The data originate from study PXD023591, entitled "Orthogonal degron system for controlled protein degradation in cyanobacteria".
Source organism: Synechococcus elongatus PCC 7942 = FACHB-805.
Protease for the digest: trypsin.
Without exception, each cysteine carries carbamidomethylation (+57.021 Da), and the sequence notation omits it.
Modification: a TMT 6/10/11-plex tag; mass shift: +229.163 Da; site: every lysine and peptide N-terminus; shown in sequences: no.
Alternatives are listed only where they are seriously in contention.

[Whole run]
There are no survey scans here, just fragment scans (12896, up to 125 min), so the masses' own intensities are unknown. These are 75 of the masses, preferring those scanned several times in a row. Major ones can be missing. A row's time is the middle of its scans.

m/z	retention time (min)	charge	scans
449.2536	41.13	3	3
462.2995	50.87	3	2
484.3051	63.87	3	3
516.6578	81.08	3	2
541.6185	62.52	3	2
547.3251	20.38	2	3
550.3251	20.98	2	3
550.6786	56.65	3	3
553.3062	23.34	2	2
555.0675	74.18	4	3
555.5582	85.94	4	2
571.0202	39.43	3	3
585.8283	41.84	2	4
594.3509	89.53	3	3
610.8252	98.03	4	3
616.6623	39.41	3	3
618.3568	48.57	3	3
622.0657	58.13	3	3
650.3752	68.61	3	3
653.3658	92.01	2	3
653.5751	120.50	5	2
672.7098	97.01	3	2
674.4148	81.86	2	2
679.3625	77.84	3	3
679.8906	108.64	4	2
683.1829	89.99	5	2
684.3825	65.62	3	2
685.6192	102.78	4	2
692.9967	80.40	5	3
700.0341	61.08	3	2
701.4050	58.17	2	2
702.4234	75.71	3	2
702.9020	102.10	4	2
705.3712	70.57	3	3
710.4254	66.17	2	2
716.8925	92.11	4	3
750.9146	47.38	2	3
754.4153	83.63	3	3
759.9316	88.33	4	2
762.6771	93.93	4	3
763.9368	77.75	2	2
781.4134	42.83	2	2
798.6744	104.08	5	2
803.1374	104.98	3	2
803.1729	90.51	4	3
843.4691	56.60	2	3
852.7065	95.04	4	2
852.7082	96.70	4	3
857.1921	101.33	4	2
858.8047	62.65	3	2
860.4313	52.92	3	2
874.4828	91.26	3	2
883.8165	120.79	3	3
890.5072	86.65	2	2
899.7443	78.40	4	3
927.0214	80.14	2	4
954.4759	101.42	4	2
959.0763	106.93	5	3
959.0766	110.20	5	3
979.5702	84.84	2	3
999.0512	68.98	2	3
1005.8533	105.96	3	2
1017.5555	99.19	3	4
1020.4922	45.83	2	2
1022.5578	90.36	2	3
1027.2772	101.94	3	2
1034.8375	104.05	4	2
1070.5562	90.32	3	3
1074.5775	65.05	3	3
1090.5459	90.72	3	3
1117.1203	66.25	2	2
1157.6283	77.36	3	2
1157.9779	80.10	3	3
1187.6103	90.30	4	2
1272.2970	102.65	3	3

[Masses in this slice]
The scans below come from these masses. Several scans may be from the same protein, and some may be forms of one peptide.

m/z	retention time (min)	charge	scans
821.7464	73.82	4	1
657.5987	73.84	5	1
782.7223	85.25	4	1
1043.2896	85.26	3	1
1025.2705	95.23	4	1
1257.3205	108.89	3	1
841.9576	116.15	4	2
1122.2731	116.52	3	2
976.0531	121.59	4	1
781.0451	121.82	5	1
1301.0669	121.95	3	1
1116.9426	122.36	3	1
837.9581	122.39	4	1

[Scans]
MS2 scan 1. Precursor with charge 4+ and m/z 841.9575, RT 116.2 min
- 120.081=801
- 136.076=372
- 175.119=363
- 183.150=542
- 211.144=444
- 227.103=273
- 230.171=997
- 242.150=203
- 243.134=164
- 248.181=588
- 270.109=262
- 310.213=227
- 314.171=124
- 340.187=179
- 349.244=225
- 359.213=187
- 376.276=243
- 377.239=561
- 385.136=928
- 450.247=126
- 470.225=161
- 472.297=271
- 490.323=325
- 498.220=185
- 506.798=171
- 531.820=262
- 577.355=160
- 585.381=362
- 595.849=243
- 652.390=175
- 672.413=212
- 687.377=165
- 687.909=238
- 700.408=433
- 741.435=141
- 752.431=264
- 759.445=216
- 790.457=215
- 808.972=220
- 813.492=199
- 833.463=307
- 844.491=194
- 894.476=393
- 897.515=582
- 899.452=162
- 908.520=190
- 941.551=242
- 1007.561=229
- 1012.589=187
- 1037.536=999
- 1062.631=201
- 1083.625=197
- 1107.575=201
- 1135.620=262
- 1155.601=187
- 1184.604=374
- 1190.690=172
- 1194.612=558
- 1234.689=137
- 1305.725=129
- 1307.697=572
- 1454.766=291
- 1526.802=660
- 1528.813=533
Interpreted peaks:
ion	m/z
y1 +R	175.119
y6	687.377
y8 +PL	897.515
y10 +EE	1155.601
b3 +LLE	585.381
b4 +D	700.408
b5 +I	813.492
b6 +Q	941.551
b7 +A	1012.589
b8 +A	1083.625
a4	672.413
whole tag	230.171
Proposed peptide: LLEDIQAAM[+15.9949]EGLLEPELVEEPLGQVEVR
Reliability: 0.90
Source protein: Translation initiation factor IF-2 (infB, Q31LL9)

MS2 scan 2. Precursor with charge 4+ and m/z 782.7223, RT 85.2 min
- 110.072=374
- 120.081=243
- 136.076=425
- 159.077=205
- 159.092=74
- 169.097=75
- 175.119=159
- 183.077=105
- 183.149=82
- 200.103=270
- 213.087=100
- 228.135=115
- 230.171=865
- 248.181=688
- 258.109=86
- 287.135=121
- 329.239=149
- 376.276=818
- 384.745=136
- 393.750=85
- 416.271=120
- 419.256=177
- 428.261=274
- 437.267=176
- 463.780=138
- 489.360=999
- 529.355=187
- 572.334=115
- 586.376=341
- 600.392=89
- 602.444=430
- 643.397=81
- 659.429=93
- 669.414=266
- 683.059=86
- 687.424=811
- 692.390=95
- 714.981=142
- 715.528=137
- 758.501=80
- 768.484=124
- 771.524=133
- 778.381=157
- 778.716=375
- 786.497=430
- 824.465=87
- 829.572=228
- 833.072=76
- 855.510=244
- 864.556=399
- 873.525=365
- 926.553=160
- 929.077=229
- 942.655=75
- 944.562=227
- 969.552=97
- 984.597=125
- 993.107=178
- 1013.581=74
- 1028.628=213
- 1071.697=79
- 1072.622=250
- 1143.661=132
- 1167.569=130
Interpreted peaks:
ion	m/z
y1 +K	376.276
y2 +L	489.360
y3 +I	602.444
y4 +L	715.528
y5 +N	829.572
y6 +L	942.655
y7 +E	1071.697
y8^2+ +K	714.981
y9^2+ +L	771.524
y11^2+ +GE	864.556
y12^2+ +E	929.077
y13^2+ +Q	993.107
y14^2+ +A	1028.628
b1 +V	329.239
b2 +S	416.271
b3 +L	529.355
b4 +G	586.376
b5 +T	687.424
b6 +V	786.497
b7 +S	873.525
b8 +A	944.562
b9 +Q	1072.622
b10 +A	1143.661
y13-17^2+	984.597
b5-18	669.414
b6-18	768.484
b7-18	855.510
b8-18	926.553
a5	659.429
a6	758.501
int(GT)	159.077
int(AQ)	200.103
int(LN)	228.135
int(QE)	258.109
int(SAQ)	287.135
int(ELK)	600.392
whole tag	230.171
Proposed peptide: VSLGTVSAQAQEGELKELNLILK
Reliability: 0.99
Source protein: Translation initiation factor IF-2 (infB, Q31LL9)

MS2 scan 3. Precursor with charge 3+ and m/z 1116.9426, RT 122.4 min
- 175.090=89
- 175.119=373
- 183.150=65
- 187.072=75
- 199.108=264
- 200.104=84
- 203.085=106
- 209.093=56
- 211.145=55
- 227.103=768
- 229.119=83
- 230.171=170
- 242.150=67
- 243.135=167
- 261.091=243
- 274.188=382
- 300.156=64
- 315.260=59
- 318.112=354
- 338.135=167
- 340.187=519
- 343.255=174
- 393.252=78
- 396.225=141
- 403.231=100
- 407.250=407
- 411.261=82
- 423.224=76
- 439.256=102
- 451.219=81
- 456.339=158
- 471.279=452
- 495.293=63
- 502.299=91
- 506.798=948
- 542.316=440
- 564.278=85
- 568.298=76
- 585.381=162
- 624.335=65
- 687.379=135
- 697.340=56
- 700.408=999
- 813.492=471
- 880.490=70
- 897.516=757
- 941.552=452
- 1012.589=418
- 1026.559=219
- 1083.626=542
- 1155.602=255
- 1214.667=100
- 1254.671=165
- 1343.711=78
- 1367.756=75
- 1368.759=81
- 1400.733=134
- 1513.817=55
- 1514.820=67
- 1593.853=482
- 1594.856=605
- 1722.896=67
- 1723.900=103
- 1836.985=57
Relative to scan 1, the neutral mass is about 15.99 Da lighter. The peaks in common include that scan's b5, b6, b7, b8, y1, y6, y8 and y10.
Interpreted peaks:
ion	m/z
y1 +R	175.119
y2 +V	274.188
y3 +E	403.231
y4 +V	502.299
y6 +GQ	687.379
y8 +PL	897.516
y9 +E	1026.559
y10 +E	1155.602
y11 +V	1254.671
y12 +L	1367.756
y14 +PE	1593.853
y15 +E	1722.896
b1 +L	343.255
b2 +L	456.339
b3 +E	585.381
b4 +D	700.408
b5 +I	813.492
b6 +Q	941.552
b7 +A	1012.589
b8 +A	1083.626
b9 +M	1214.667
b10 +E	1343.711
b11 +G	1400.733
b12 +L	1513.817
y8-17	880.490
a1	315.260
int(AM-28)	175.090
int(PL-28)	183.150
int(EG)	187.072
int(EP-28)	199.108
int(QA)	200.104
int(AM)	203.085
int(EP-18)	209.093
int(PL)	211.145
int(EP)	227.103
int(DI)	229.119
int(IQ)	242.150
int(LE)	243.135
int(ME)	261.091
int(EGL)	300.156
int(MEG)	318.112
int(LEP)	340.187
int(PLGQ)	396.225
int(PELV)	439.256
int(PLGQV)	495.293
int(PELVE)	568.298
int(PLGQVE)	624.335
int(PELVEE)	697.340
whole tag	230.171
y12 M+1	1368.759
b12 M+1	1514.820
y14 M+1	1594.856
y15 M+1	1723.900
Proposed peptide: LLEDIQAAMEGLLEPELVEEPLGQVEVR
Reliability: 0.90
Source protein: Translation initiation factor IF-2 (infB, Q31LL9)

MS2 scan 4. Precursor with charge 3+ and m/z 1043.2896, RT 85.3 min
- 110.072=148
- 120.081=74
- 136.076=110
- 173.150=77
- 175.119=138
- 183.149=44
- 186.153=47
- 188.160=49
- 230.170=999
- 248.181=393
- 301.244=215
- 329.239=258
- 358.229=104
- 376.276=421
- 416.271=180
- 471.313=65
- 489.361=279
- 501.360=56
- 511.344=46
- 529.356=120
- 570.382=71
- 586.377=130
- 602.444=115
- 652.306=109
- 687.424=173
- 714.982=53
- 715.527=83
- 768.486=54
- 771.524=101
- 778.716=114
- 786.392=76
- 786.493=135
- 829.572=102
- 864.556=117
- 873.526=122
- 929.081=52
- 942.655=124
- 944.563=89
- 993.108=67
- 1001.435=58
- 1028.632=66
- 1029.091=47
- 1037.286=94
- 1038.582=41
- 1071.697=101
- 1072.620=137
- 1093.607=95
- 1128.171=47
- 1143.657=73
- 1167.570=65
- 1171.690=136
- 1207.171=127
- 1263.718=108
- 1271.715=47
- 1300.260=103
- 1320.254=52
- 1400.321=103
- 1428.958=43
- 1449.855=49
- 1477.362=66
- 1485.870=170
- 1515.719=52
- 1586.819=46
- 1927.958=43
Same neutral mass as scan 2, in a different charge state and at about the same time. Recurring here: that scan's y6, y7, y8^2+, y9^2+, y11^2+, y12^2+, y13^2+ and y14^2+.
Interpreted peaks:
ion	m/z
y1 +K	376.276
y2 +L	489.361
y3 +I	602.444
y4 +L	715.527
y5 +N	829.572
y6 +L	942.655
y7 +E	1071.697
y8 +K	1428.958
y8^2+	714.982
y9^2+ +L	771.524
y11^2+ +GE	864.556
y12^2+ +E	929.081
y13^2+ +Q	993.108
y14^2+ +A	1028.632
y16^2+ +AQ	1128.171
y17^2+ +S	1171.690
y20^2+ +GTV	1300.260
y22^2+ +SL	1400.321
b1 +V	329.239
b2 +S	416.271
b3 +L	529.356
b4 +G	586.377
b5 +T	687.424
b6 +V	786.493
b7 +S	873.526
b8 +A	944.563
b9 +Q	1072.620
b10 +A	1143.657
b11 +Q	1271.715
b14 +EGE	1586.819
b16^2+ +LK	1029.091
b17^2+ +E	1093.607
b19^2+ +LN	1207.171
b20^2+ +L	1263.718
b21^2+ +I	1320.254
b3-18	511.344
b6-18	768.486
a1	301.244
a3	501.360
parent-18^3+	1037.286
whole tag	230.170
Proposed peptide: VSLGTVSAQAQEGELKELNLILK
Reliability: 0.99
Source protein: Translation initiation factor IF-2 (infB, Q31LL9)

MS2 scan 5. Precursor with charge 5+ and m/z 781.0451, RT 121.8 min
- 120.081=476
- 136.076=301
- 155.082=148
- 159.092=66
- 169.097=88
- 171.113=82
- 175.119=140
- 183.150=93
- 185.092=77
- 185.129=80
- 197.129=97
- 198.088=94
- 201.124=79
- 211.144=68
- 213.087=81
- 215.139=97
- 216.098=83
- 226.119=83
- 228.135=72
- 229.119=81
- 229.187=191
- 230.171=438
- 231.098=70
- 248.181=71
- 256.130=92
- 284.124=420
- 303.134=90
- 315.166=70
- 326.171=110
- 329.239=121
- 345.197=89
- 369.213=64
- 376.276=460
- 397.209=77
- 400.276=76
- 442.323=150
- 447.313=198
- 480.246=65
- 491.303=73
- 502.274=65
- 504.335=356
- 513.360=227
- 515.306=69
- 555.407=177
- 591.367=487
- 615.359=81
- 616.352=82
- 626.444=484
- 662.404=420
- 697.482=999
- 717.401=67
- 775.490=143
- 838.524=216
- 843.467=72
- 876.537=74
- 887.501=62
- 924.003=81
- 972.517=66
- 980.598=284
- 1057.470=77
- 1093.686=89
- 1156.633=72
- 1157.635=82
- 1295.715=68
Interpreted peaks:
ion	m/z
y1 +K	376.276
y2 +A	447.313
y3 +G	504.335
y4 +S	591.367
y5 +A	662.404
y6 +L	775.490
y7 +T	876.537
y11	1295.715
b1 +V	329.239
b2 +L	442.323
b3 +L	555.407
b4 +A	626.444
b5 +A	697.482
b8 +PGE	980.598
b9 +I	1093.686
int(PG)	155.082
int(AP)	169.097
int(AV)	171.113
int(LA)	185.129
int(IT-18)	197.129
int(NT-18)	198.088
int(DL-28)	201.124
int(TE-18)	213.087
int(IT)	215.139
int(NT)	216.098
int(APG)	226.119
int(GAV)	228.135
int(DL)	229.119
int(TE)	231.098
int(PGE)	284.124
int(SGAV)	315.166
int(PGEI)	397.209
imm F	120.081
whole tag	230.171
Proposed peptide: VLLAAPGEITETDVDLAAASGAVIVGFNTTLASGAK
Reliability: 0.90
Source protein: Translation initiation factor IF-2 (infB, Q31LL9)

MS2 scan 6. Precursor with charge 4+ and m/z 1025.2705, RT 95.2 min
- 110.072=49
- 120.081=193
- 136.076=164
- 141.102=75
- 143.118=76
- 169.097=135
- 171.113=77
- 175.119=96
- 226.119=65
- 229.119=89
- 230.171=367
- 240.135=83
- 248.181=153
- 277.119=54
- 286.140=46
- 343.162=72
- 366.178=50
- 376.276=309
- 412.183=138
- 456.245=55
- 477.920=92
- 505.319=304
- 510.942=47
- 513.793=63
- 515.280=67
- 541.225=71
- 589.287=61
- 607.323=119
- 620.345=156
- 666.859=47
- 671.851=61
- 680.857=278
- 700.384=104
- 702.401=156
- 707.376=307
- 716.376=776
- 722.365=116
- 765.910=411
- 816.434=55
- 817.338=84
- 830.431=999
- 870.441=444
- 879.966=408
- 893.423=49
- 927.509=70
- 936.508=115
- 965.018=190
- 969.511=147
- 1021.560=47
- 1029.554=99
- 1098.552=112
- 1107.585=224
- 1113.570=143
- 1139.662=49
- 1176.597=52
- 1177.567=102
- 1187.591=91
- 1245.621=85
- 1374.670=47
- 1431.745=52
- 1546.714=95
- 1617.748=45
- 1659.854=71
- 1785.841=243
Interpreted peaks:
ion	m/z
y1 +K	376.276
y2 +E	505.319
y3 +D	620.345
y4 +S	707.376
y5 +Y	870.441
y6 +V	969.511
y7 +E	1098.552
y8 +F	1245.621
y9 +E	1374.670
y11 +GD	1546.714
y12 +A	1617.748
y14 +PA	1785.841
y14^2+	893.423
b8	1029.554
b8^2+	515.280
b10^2+ +PS	607.323
b11^2+ +F	680.857
b12 +A	1431.745
b12^2+	716.376
b13^2+ +V	765.910
b14 +E	1659.854
b14^2+	830.431
b15^2+ +V	879.966
b16^2+ +L	936.508
b17^2+ +G	965.018
b18^2+ +L	1021.560
b20^2+ +GD	1107.585
b7-17^2+	456.245
b11-18^2+	671.851
b16-18^2+	927.509
int(PA-28)	141.102
int(AV-28)	143.118
int(PA)	169.097
int(AV)	171.113
int(VE)	229.119
int(PAA)	240.135
int(EF)	277.119
int(TPS)	286.140
int(GLGD)	343.162
int(PAAGD)	412.183
int(PAAGDE)	541.225
imm F	120.081
imm Y	136.076
whole tag	230.171
Proposed peptide: GDRVEAATPSFAVEVLGLGDVPAAGDEFEVYSDEK
Reliability: 0.99
Source protein: Translation initiation factor IF-2 (infB, Q31LL9)

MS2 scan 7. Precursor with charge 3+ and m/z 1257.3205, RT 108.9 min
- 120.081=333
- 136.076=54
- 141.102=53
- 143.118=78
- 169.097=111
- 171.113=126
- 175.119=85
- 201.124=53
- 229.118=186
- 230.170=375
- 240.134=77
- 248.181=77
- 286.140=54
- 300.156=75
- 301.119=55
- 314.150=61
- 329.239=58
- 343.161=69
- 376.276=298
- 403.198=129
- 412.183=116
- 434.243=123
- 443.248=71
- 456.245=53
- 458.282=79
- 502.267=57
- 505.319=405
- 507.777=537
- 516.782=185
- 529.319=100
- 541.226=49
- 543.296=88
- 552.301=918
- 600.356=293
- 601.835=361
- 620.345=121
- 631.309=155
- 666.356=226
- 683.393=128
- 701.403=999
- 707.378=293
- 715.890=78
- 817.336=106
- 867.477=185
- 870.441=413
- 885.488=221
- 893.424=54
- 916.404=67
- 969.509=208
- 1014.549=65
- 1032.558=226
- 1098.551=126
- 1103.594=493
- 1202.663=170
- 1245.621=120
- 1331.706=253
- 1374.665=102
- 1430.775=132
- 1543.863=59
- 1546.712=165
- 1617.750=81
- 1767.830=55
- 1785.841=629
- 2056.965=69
Against scan 6, this peptide measures about 328.11 Da lighter. The peaks in common include scan 6's y6, y7, y8, y9, y11, y12, y14 and y14^2+.
Interpreted peaks:
ion	m/z
y1 +K	376.276
y2 +E	505.319
y3 +D	620.345
y4 +S	707.378
y5 +Y	870.441
y6 +V	969.509
y7 +E	1098.551
y8 +F	1245.621
y9 +E	1374.665
y11 +GD	1546.712
y12 +A	1617.750
y14 +PA	1785.841
y14^2+	893.424
y17 +GDV	2056.965
b1 +V	329.239
b2 +E	458.282
b3 +A	529.319
b4 +A	600.356
b5 +T	701.403
b7 +PS	885.488
b8 +F	1032.558
b9 +A	1103.594
b10 +V	1202.663
b11 +E	1331.706
b12 +V	1430.775
b13 +L	1543.863
y14-18	1767.830
b5-18	683.393
b7-18	867.477
b8-18	1014.549
int(PA-28)	141.102
int(AV-28)	143.118
int(PA)	169.097
int(AV)	171.113
int(VE-28)	201.124
int(VE)	229.118
int(PAA)	240.134
int(TPS)	286.140
int(AVE)	300.156
int(GLGD)	343.161
int(PSFA)	403.198
int(PAAGD)	412.183
int(PSFAV)	502.267
int(PAAGDE)	541.226
int(PSFAVE)	631.309
imm F	120.081
imm Y	136.076
whole tag	230.170
Proposed peptide: VEAATPSFAVEVLGLGDVPAAGDEFEVYSDEK
Reliability: 0.90
Source protein: Translation initiation factor IF-2 (infB, Q31LL9)

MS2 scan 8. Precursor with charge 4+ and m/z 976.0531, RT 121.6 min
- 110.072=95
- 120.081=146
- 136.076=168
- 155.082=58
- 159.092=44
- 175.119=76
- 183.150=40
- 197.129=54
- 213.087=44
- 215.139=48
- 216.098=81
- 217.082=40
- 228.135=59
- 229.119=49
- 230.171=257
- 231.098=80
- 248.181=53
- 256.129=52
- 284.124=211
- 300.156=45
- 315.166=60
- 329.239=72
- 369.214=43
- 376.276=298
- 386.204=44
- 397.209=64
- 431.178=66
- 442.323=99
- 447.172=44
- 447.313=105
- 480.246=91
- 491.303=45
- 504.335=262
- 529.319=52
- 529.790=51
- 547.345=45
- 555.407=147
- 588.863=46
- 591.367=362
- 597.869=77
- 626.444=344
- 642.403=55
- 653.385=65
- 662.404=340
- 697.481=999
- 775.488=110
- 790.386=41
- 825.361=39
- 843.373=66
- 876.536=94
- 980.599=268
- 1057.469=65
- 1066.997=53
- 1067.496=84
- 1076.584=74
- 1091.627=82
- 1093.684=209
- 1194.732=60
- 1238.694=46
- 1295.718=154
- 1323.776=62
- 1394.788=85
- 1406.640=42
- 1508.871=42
Same neutral mass as scan 5, at another charge and at about the same time. The peaks in common include scan 5's y1, y2, y3, y4, y5, y6, y7 and y11.
Interpreted peaks:
ion	m/z
y1 +K	376.276
y2 +A	447.313
y3 +G	504.335
y4 +S	591.367
y5 +A	662.404
y6 +L	775.488
y7 +T	876.536
y9 +NT	1091.627
y10 +F	1238.694
y11 +G	1295.718
y12 +V	1394.788
b1 +V	329.239
b2 +L	442.323
b3 +L	555.407
b4 +A	626.444
b5 +A	697.481
b8 +PGE	980.599
b9 +I	1093.684
b10 +T	1194.732
b11 +E	1323.776
int(PG)	155.082
int(IT-18)	197.129
int(TE-18)	213.087
int(IT)	215.139
int(NT)	216.098
int(TD)	217.082
int(GAV)	228.135
int(DL)	229.119
int(TE)	231.098
int(PGE)	284.124
int(GEI)	300.156
int(SGAV)	315.166
int(PGEI)	397.209
int(TDVD)	431.178
int(TETD)	447.172
imm F	120.081
whole tag	230.171
Proposed peptide: VLLAAPGEITETDVDLAAASGAVIVGFNTTLASGAK
Reliability: 0.90
Source protein: Translation initiation factor IF-2 (infB, Q31LL9)

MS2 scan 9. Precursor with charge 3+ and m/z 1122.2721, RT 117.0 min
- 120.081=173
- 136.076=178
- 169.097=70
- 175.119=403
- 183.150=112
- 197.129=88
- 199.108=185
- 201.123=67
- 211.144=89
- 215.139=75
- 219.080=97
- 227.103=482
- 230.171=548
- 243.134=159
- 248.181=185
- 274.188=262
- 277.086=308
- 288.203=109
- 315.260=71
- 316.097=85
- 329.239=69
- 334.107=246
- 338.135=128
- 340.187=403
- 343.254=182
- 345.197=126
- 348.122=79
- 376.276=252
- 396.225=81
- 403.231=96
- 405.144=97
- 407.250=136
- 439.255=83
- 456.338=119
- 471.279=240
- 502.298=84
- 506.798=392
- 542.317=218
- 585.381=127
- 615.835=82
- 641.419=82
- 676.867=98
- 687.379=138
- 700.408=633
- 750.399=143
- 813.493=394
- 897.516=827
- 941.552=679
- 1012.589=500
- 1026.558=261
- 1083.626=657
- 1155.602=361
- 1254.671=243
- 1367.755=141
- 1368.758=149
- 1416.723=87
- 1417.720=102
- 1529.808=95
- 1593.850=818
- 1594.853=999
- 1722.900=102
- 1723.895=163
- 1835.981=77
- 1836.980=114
The same neutral mass as scan 1, in a different charge state. Recurring here: scan 1's b5, b6, b7, b8, y1, y6, y8 and y10.
Interpreted peaks:
ion	m/z
y1 +R	175.119
y2 +V	274.188
y3 +E	403.231
y4 +V	502.298
y6 +GQ	687.379
y8 +PL	897.516
y9 +E	1026.558
y10 +E	1155.602
y11 +V	1254.671
y12 +L	1367.755
y14 +PE	1593.850
y15 +E	1722.900
y16 +L	1835.981
b1 +L	343.254
b2 +L	456.338
b3 +E	585.381
b4 +D	700.408
b5 +I	813.493
b6 +Q	941.552
b7 +A	1012.589
b8 +A	1083.626
b11 +M[+15.9949]EG	1416.723
b12 +L	1529.808
a1	315.260
int(PL-28)	183.150
int(EP-28)	199.108
int(PL)	211.144
int(LE-28)	215.139
int(AM[+15.9949])	219.080
int(EP)	227.103
int(LE)	243.134
int(M[+15.9949]E)	277.086
int(M[+15.9949]EG-18)	316.097
int(M[+15.9949]EG)	334.107
int(LEP)	340.187
int(AM[+15.9949]E)	348.122
int(PLGQ)	396.225
int(AM[+15.9949]EG)	405.144
int(PELV)	439.255
whole tag	230.171
y12 M+1	1368.758
b11 M+1	1417.720
y14 M+1	1594.853
y15 M+1	1723.895
y16 M+1	1836.980
Proposed peptide: LLEDIQAAM[+15.9949]EGLLEPELVEEPLGQVEVR
Reliability: 0.99
Source protein: Translation initiation factor IF-2 (infB, Q31LL9)

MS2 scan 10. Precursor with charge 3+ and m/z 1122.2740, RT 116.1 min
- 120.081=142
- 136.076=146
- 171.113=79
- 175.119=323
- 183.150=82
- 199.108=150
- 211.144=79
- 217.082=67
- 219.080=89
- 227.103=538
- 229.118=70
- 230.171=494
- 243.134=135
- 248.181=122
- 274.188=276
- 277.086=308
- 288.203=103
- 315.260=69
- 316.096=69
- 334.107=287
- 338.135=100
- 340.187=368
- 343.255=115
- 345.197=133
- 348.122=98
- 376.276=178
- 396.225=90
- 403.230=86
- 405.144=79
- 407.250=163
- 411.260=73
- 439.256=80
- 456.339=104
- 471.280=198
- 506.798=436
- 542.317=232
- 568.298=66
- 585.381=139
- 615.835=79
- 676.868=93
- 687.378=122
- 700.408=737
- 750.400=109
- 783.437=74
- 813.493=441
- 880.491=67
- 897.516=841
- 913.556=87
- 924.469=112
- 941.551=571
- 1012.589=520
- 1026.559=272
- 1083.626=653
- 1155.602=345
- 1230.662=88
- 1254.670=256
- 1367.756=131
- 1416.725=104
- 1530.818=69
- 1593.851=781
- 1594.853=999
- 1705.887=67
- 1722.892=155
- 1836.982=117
The same neutral mass as scan 1, at another charge and at about the same time. Shared peaks include that scan's b5, b6, b7, b8, y1, y6, y8 and y10.
Interpreted peaks:
ion	m/z
y1 +R	175.119
y2 +V	274.188
y3 +E	403.230
y6 +GQV	687.378
y8 +PL	897.516
y9 +E	1026.559
y10 +E	1155.602
y11 +V	1254.670
y12 +L	1367.756
y14 +PE	1593.851
y15 +E	1722.892
b1 +L	343.255
b2 +L	456.339
b3 +E	585.381
b4 +D	700.408
b5 +I	813.493
b6 +Q	941.551
b7 +A	1012.589
b8 +A	1083.626
b9 +M[+15.9949]	1230.662
b11 +EG	1416.725
y7-17	783.437
y8-17	880.491
a1	315.260
a6	913.556
int(GL)	171.113
int(PL-28)	183.150
int(EP-28)	199.108
int(PL)	211.144
int(AM[+15.9949])	219.080
int(EP)	227.103
int(DI)	229.118
int(LE)	243.134
int(M[+15.9949]E)	277.086
int(M[+15.9949]EG-18)	316.096
int(M[+15.9949]EG)	334.107
int(LEP)	340.187
int(AM[+15.9949]E)	348.122
int(PLGQ)	396.225
int(AM[+15.9949]EG)	405.144
int(PELV)	439.256
int(PELVE)	568.298
whole tag	230.171
y14 M+1	1594.853
Proposed peptide: LLEDIQAAM[+15.9949]EGLLEPELVEEPLGQVEVR
Reliability: 0.90
Source protein: Translation initiation factor IF-2 (infB, Q31LL9)

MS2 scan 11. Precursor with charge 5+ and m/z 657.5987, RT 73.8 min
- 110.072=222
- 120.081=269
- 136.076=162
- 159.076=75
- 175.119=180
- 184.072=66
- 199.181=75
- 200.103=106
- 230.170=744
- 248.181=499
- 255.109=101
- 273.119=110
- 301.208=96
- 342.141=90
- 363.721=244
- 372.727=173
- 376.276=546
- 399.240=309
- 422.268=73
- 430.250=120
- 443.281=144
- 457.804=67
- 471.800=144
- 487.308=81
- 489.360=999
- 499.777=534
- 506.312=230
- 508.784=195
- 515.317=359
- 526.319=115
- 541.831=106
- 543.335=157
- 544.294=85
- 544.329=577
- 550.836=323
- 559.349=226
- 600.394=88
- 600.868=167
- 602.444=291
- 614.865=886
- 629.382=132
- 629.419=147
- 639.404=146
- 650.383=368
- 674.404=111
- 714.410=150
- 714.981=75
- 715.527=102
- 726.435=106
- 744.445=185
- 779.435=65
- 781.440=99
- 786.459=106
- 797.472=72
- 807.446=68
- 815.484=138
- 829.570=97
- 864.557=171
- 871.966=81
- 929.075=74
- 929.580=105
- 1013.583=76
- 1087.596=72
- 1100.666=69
Relative to scan 2, this peptide measures about 156.10 Da heavier. Recurring here: that scan's y1, y2, y3, y4, y5, y8^2+, y11^2+ and y12^2+. Shifted by that mass: that scan's b8 to 1100.666 (b9 here).
Interpreted peaks:
ion	m/z
y1 +K	376.276
y2 +L	489.360
y3 +I	602.444
y4 +L	715.527
y5 +N	829.570
y8^2+ +KEL	714.981
y11^2+ +GEL	864.557
y12^2+ +E	929.075
b6^2+	422.268
b7^2+ +V	471.800
b8^2+ +S	515.317
b9 +A	1100.666
b9^2+	550.836
b10^2+ +Q	614.865
b11^2+ +A	650.383
b12^2+ +Q	714.410
b14^2+ +EG	807.446
b15^2+ +E	871.966
b18^3+ +LKE	781.440
b8-18^2+	506.312
b9-18^2+	541.831
int(GT)	159.076
int(AQ)	200.103
int(KE)	487.308
int(ELK)	600.394
whole tag	230.170
y12^2+ M+1	929.580
Proposed peptide: RVSLGTVSAQAQEGELKELNLILK
Reliability: 0.99
Source protein: Translation initiation factor IF-2 (infB, Q31LL9)

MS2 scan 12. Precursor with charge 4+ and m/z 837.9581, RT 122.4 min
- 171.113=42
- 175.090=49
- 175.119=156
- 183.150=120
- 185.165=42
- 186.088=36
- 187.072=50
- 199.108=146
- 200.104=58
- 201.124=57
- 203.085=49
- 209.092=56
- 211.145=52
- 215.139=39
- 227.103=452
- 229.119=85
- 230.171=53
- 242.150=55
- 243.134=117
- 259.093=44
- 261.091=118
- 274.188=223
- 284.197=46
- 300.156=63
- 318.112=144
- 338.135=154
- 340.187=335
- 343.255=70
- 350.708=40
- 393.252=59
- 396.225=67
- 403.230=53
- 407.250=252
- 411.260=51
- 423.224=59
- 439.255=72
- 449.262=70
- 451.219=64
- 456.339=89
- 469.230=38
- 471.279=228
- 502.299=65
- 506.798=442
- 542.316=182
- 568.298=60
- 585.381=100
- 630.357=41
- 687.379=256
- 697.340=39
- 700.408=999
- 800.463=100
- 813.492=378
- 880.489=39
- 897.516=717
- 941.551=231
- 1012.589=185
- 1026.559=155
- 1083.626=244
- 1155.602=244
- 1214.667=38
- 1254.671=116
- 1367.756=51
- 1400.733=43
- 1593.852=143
The same neutral mass as scan 3, in a different charge state and at about the same time. Recurring here: that scan's y4, y6, y8, y9, y10, y11, y12 and y14.
Interpreted peaks:
ion	m/z
y1 +R	175.119
y2 +V	274.188
y3 +E	403.230
y4 +V	502.299
y5 +Q	630.357
y6 +G	687.379
y7 +L	800.463
y8 +P	897.516
y8^2+	449.262
y9 +E	1026.559
y10 +E	1155.602
y11 +V	1254.671
y12 +L	1367.756
y14 +PE	1593.852
b1 +L	343.255
b2 +L	456.339
b3 +E	585.381
b4 +D	700.408
b5 +I	813.492
b6 +Q	941.551
b7 +A	1012.589
b8 +A	1083.626
b9 +M	1214.667
b11 +EG	1400.733
y8-17	880.489
int(GL)	171.113
int(AM-28)	175.090
int(PL-28)	183.150
int(GQ)	186.088
int(EG)	187.072
int(EP-28)	199.108
int(QA)	200.104
int(DI-28)	201.124
int(AM)	203.085
int(EP-18)	209.092
int(PL)	211.145
int(LE-28)	215.139
int(EP)	227.103
int(DI)	229.119
int(IQ)	242.150
int(LE)	243.134
int(EE)	259.093
int(ME)	261.091
int(GLL)	284.197
int(EGL)	300.156
int(MEG)	318.112
int(LEP)	340.187
int(PLGQ)	396.225
int(PELV)	439.255
int(LEPE)	469.230
int(PELVE)	568.298
int(PELVEE)	697.340
whole tag	230.171
Proposed peptide: LLEDIQAAMEGLLEPELVEEPLGQVEVR
Reliability: 0.90
Source protein: Translation initiation factor IF-2 (infB, Q31LL9)

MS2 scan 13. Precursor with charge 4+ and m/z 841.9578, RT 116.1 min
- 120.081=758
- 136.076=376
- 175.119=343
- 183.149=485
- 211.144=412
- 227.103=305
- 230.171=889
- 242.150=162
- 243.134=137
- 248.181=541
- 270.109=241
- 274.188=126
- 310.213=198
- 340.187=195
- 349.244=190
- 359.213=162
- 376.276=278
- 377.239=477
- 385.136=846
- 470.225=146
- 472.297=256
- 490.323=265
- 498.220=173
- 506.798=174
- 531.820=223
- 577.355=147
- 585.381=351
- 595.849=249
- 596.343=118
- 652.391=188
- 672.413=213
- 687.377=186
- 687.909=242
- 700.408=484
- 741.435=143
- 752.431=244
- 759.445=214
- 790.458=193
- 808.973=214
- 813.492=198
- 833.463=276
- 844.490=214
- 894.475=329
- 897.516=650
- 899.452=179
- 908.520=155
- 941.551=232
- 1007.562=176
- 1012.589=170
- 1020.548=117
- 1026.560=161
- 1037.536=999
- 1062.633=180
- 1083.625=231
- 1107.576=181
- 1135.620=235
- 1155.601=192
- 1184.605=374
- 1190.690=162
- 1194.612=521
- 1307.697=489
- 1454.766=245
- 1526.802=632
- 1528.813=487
The same precursor as scan 1 and at about the same time. Recurring here: that scan's b5, b6, b7, b8, y1, y6, y8 and y10.
Interpreted peaks:
ion	m/z
y1 +R	175.119
y2 +V	274.188
y6	687.377
y8 +PL	897.516
y9 +E	1026.560
y10 +E	1155.601
b3 +LLE	585.381
b4 +D	700.408
b5 +I	813.492
b6 +Q	941.551
b7 +A	1012.589
b8 +A	1083.625
a4	672.413
whole tag	230.171
Proposed peptide: LLEDIQAAM[+15.9949]EGLLEPELVEEPLGQVEVR
Reliability: 0.90
Source protein: Translation initiation factor IF-2 (infB, Q31LL9)

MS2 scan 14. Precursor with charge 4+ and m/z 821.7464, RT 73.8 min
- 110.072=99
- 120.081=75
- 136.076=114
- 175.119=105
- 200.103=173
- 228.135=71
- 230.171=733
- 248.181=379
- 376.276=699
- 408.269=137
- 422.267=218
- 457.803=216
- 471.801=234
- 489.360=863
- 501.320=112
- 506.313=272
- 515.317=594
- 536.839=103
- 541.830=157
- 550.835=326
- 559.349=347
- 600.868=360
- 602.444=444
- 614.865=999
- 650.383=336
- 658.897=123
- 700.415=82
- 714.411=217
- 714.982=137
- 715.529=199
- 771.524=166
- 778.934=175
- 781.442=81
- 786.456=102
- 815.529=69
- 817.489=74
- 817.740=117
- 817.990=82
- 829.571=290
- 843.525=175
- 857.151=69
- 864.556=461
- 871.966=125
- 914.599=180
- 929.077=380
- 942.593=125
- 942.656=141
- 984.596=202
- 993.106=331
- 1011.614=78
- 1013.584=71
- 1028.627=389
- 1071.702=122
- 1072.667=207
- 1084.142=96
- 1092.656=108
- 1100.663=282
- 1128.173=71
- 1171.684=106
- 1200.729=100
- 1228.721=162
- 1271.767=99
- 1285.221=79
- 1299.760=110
Same neutral mass as scan 11, in a different charge state and at about the same time. Recurring here: scan 11's y1, y2, y3, y4, y5, y8^2+, y11^2+ and y12^2+.
Interpreted peaks:
ion	m/z
y1 +K	376.276
y2 +L	489.360
y3 +I	602.444
y4 +L	715.529
y5 +N	829.571
y6 +L	942.656
y7 +E	1071.702
y8^2+ +K	714.982
y9^2+ +L	771.524
y11^2+ +GE	864.556
y12^2+ +E	929.077
y13^2+ +Q	993.106
y14^2+ +A	1028.627
y15^2+ +Q	1092.656
y16^2+ +A	1128.173
y17^2+ +S	1171.684
b6	843.525
b6^2+	422.267
b7 +V	942.593
b7^2+	471.801
b8^2+ +S	515.317
b9 +A	1100.663
b9^2+	550.835
b10 +Q	1228.721
b10^2+	614.865
b11 +A	1299.760
b11^2+	650.383
b12^2+ +Q	714.411
b13^2+ +E	778.934
b15^2+ +GE	871.966
b18^3+ +LKE	781.442
b20^2+ +LN	1285.221
b20^3+	857.151
y13-17^2+	984.596
y15-17^2+	1084.142
b8-18	1011.614
b8-18^2+	506.313
b9-18^2+	541.830
a6	815.529
a7	914.599
a9	1072.667
a10	1200.729
a11	1271.767
parent-17^4+	817.489
int(AQ)	200.103
int(LN)	228.135
whole tag	230.171
parent-17^4+ M+1	817.740
parent-17^4+ M+2	817.990
Proposed peptide: RVSLGTVSAQAQEGELKELNLILK
Reliability: 0.99
Source protein: Translation initiation factor IF-2 (infB, Q31LL9)

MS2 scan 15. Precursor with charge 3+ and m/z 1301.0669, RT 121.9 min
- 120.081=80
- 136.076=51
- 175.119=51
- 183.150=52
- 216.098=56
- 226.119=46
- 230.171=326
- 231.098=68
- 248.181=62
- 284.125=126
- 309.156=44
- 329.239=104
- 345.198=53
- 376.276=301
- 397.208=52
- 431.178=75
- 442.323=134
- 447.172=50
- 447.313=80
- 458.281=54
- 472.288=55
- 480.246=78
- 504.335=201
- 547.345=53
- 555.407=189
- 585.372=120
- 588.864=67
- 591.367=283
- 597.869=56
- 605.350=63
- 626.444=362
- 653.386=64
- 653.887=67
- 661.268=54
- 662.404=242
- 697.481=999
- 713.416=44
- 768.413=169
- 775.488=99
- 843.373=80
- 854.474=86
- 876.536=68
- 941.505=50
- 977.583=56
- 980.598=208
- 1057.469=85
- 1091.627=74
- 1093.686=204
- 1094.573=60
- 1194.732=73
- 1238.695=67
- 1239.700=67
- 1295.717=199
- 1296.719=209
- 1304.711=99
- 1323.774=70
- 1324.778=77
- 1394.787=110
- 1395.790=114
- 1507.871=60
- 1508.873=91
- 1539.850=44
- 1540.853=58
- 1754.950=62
Same neutral mass as scan 8, at another charge and at about the same time. Recurring here: that scan's y4, y5, y6, y7, y9, y10, y11 and y12.
Interpreted peaks:
ion	m/z
y1 +K	376.276
y2 +A	447.313
y3 +G	504.335
y4 +S	591.367
y5 +A	662.404
y6 +L	775.488
y7 +T	876.536
y8 +T	977.583
y9 +N	1091.627
y10 +F	1238.695
y11 +G	1295.717
y12 +V	1394.787
y13 +I	1507.871
b1 +V	329.239
b2 +L	442.323
b3 +L	555.407
b4 +A	626.444
b5 +A	697.481
b8 +PGE	980.598
b9 +I	1093.686
b10 +T	1194.732
b11 +E	1323.774
b13 +TD	1539.850
int(NT)	216.098
int(APG)	226.119
int(TE)	231.098
int(PGE)	284.125
int(PGEI)	397.208
int(TDVD)	431.178
int(TETD)	447.172
imm F	120.081
whole tag	230.171
y10 M+1	1239.700
y11 M+1	1296.719
b11 M+1	1324.778
y12 M+1	1395.790
y13 M+1	1508.873
b13 M+1	1540.853
Proposed peptide: VLLAAPGEITETDVDLAAASGAVIVGFNTTLASGAK
Reliability: 0.99
Source protein: Translation initiation factor IF-2 (infB, Q31LL9)

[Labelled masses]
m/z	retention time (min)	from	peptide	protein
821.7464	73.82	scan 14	RVSLGTVSAQAQEGELKELNLILK	infB
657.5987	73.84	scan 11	RVSLGTVSAQAQEGELKELNLILK	infB
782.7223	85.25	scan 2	VSLGTVSAQAQEGELKELNLILK	infB
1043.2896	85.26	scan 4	VSLGTVSAQAQEGELKELNLILK	infB
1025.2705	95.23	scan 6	GDRVEAATPSFAVEVLGLGDVPAAGDEFEVYSDEK	infB
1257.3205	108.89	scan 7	VEAATPSFAVEVLGLGDVPAAGDEFEVYSDEK	infB
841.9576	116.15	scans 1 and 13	LLEDIQAAM[+15.9949]EGLLEPELVEEPLGQVEVR	infB
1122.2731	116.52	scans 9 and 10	LLEDIQAAM[+15.9949]EGLLEPELVEEPLGQVEVR	infB
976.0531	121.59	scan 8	VLLAAPGEITETDVDLAAASGAVIVGFNTTLASGAK	infB
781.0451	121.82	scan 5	VLLAAPGEITETDVDLAAASGAVIVGFNTTLASGAK	infB
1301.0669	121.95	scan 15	VLLAAPGEITETDVDLAAASGAVIVGFNTTLASGAK	infB
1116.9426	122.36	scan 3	LLEDIQAAMEGLLEPELVEEPLGQVEVR	infB
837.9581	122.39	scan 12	LLEDIQAAMEGLLEPELVEEPLGQVEVR	infB

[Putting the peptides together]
- Scans 1, 2, 3, 4, 5, 6, 7, 8, 9, 10, 11, 12, 13, 14 and 15: 6 peptides of Translation initiation factor IF-2 (infB, Q31LL9). These scans cover residues 751-785, 811-834, 860-895 and 914-941 of its 1030 residues.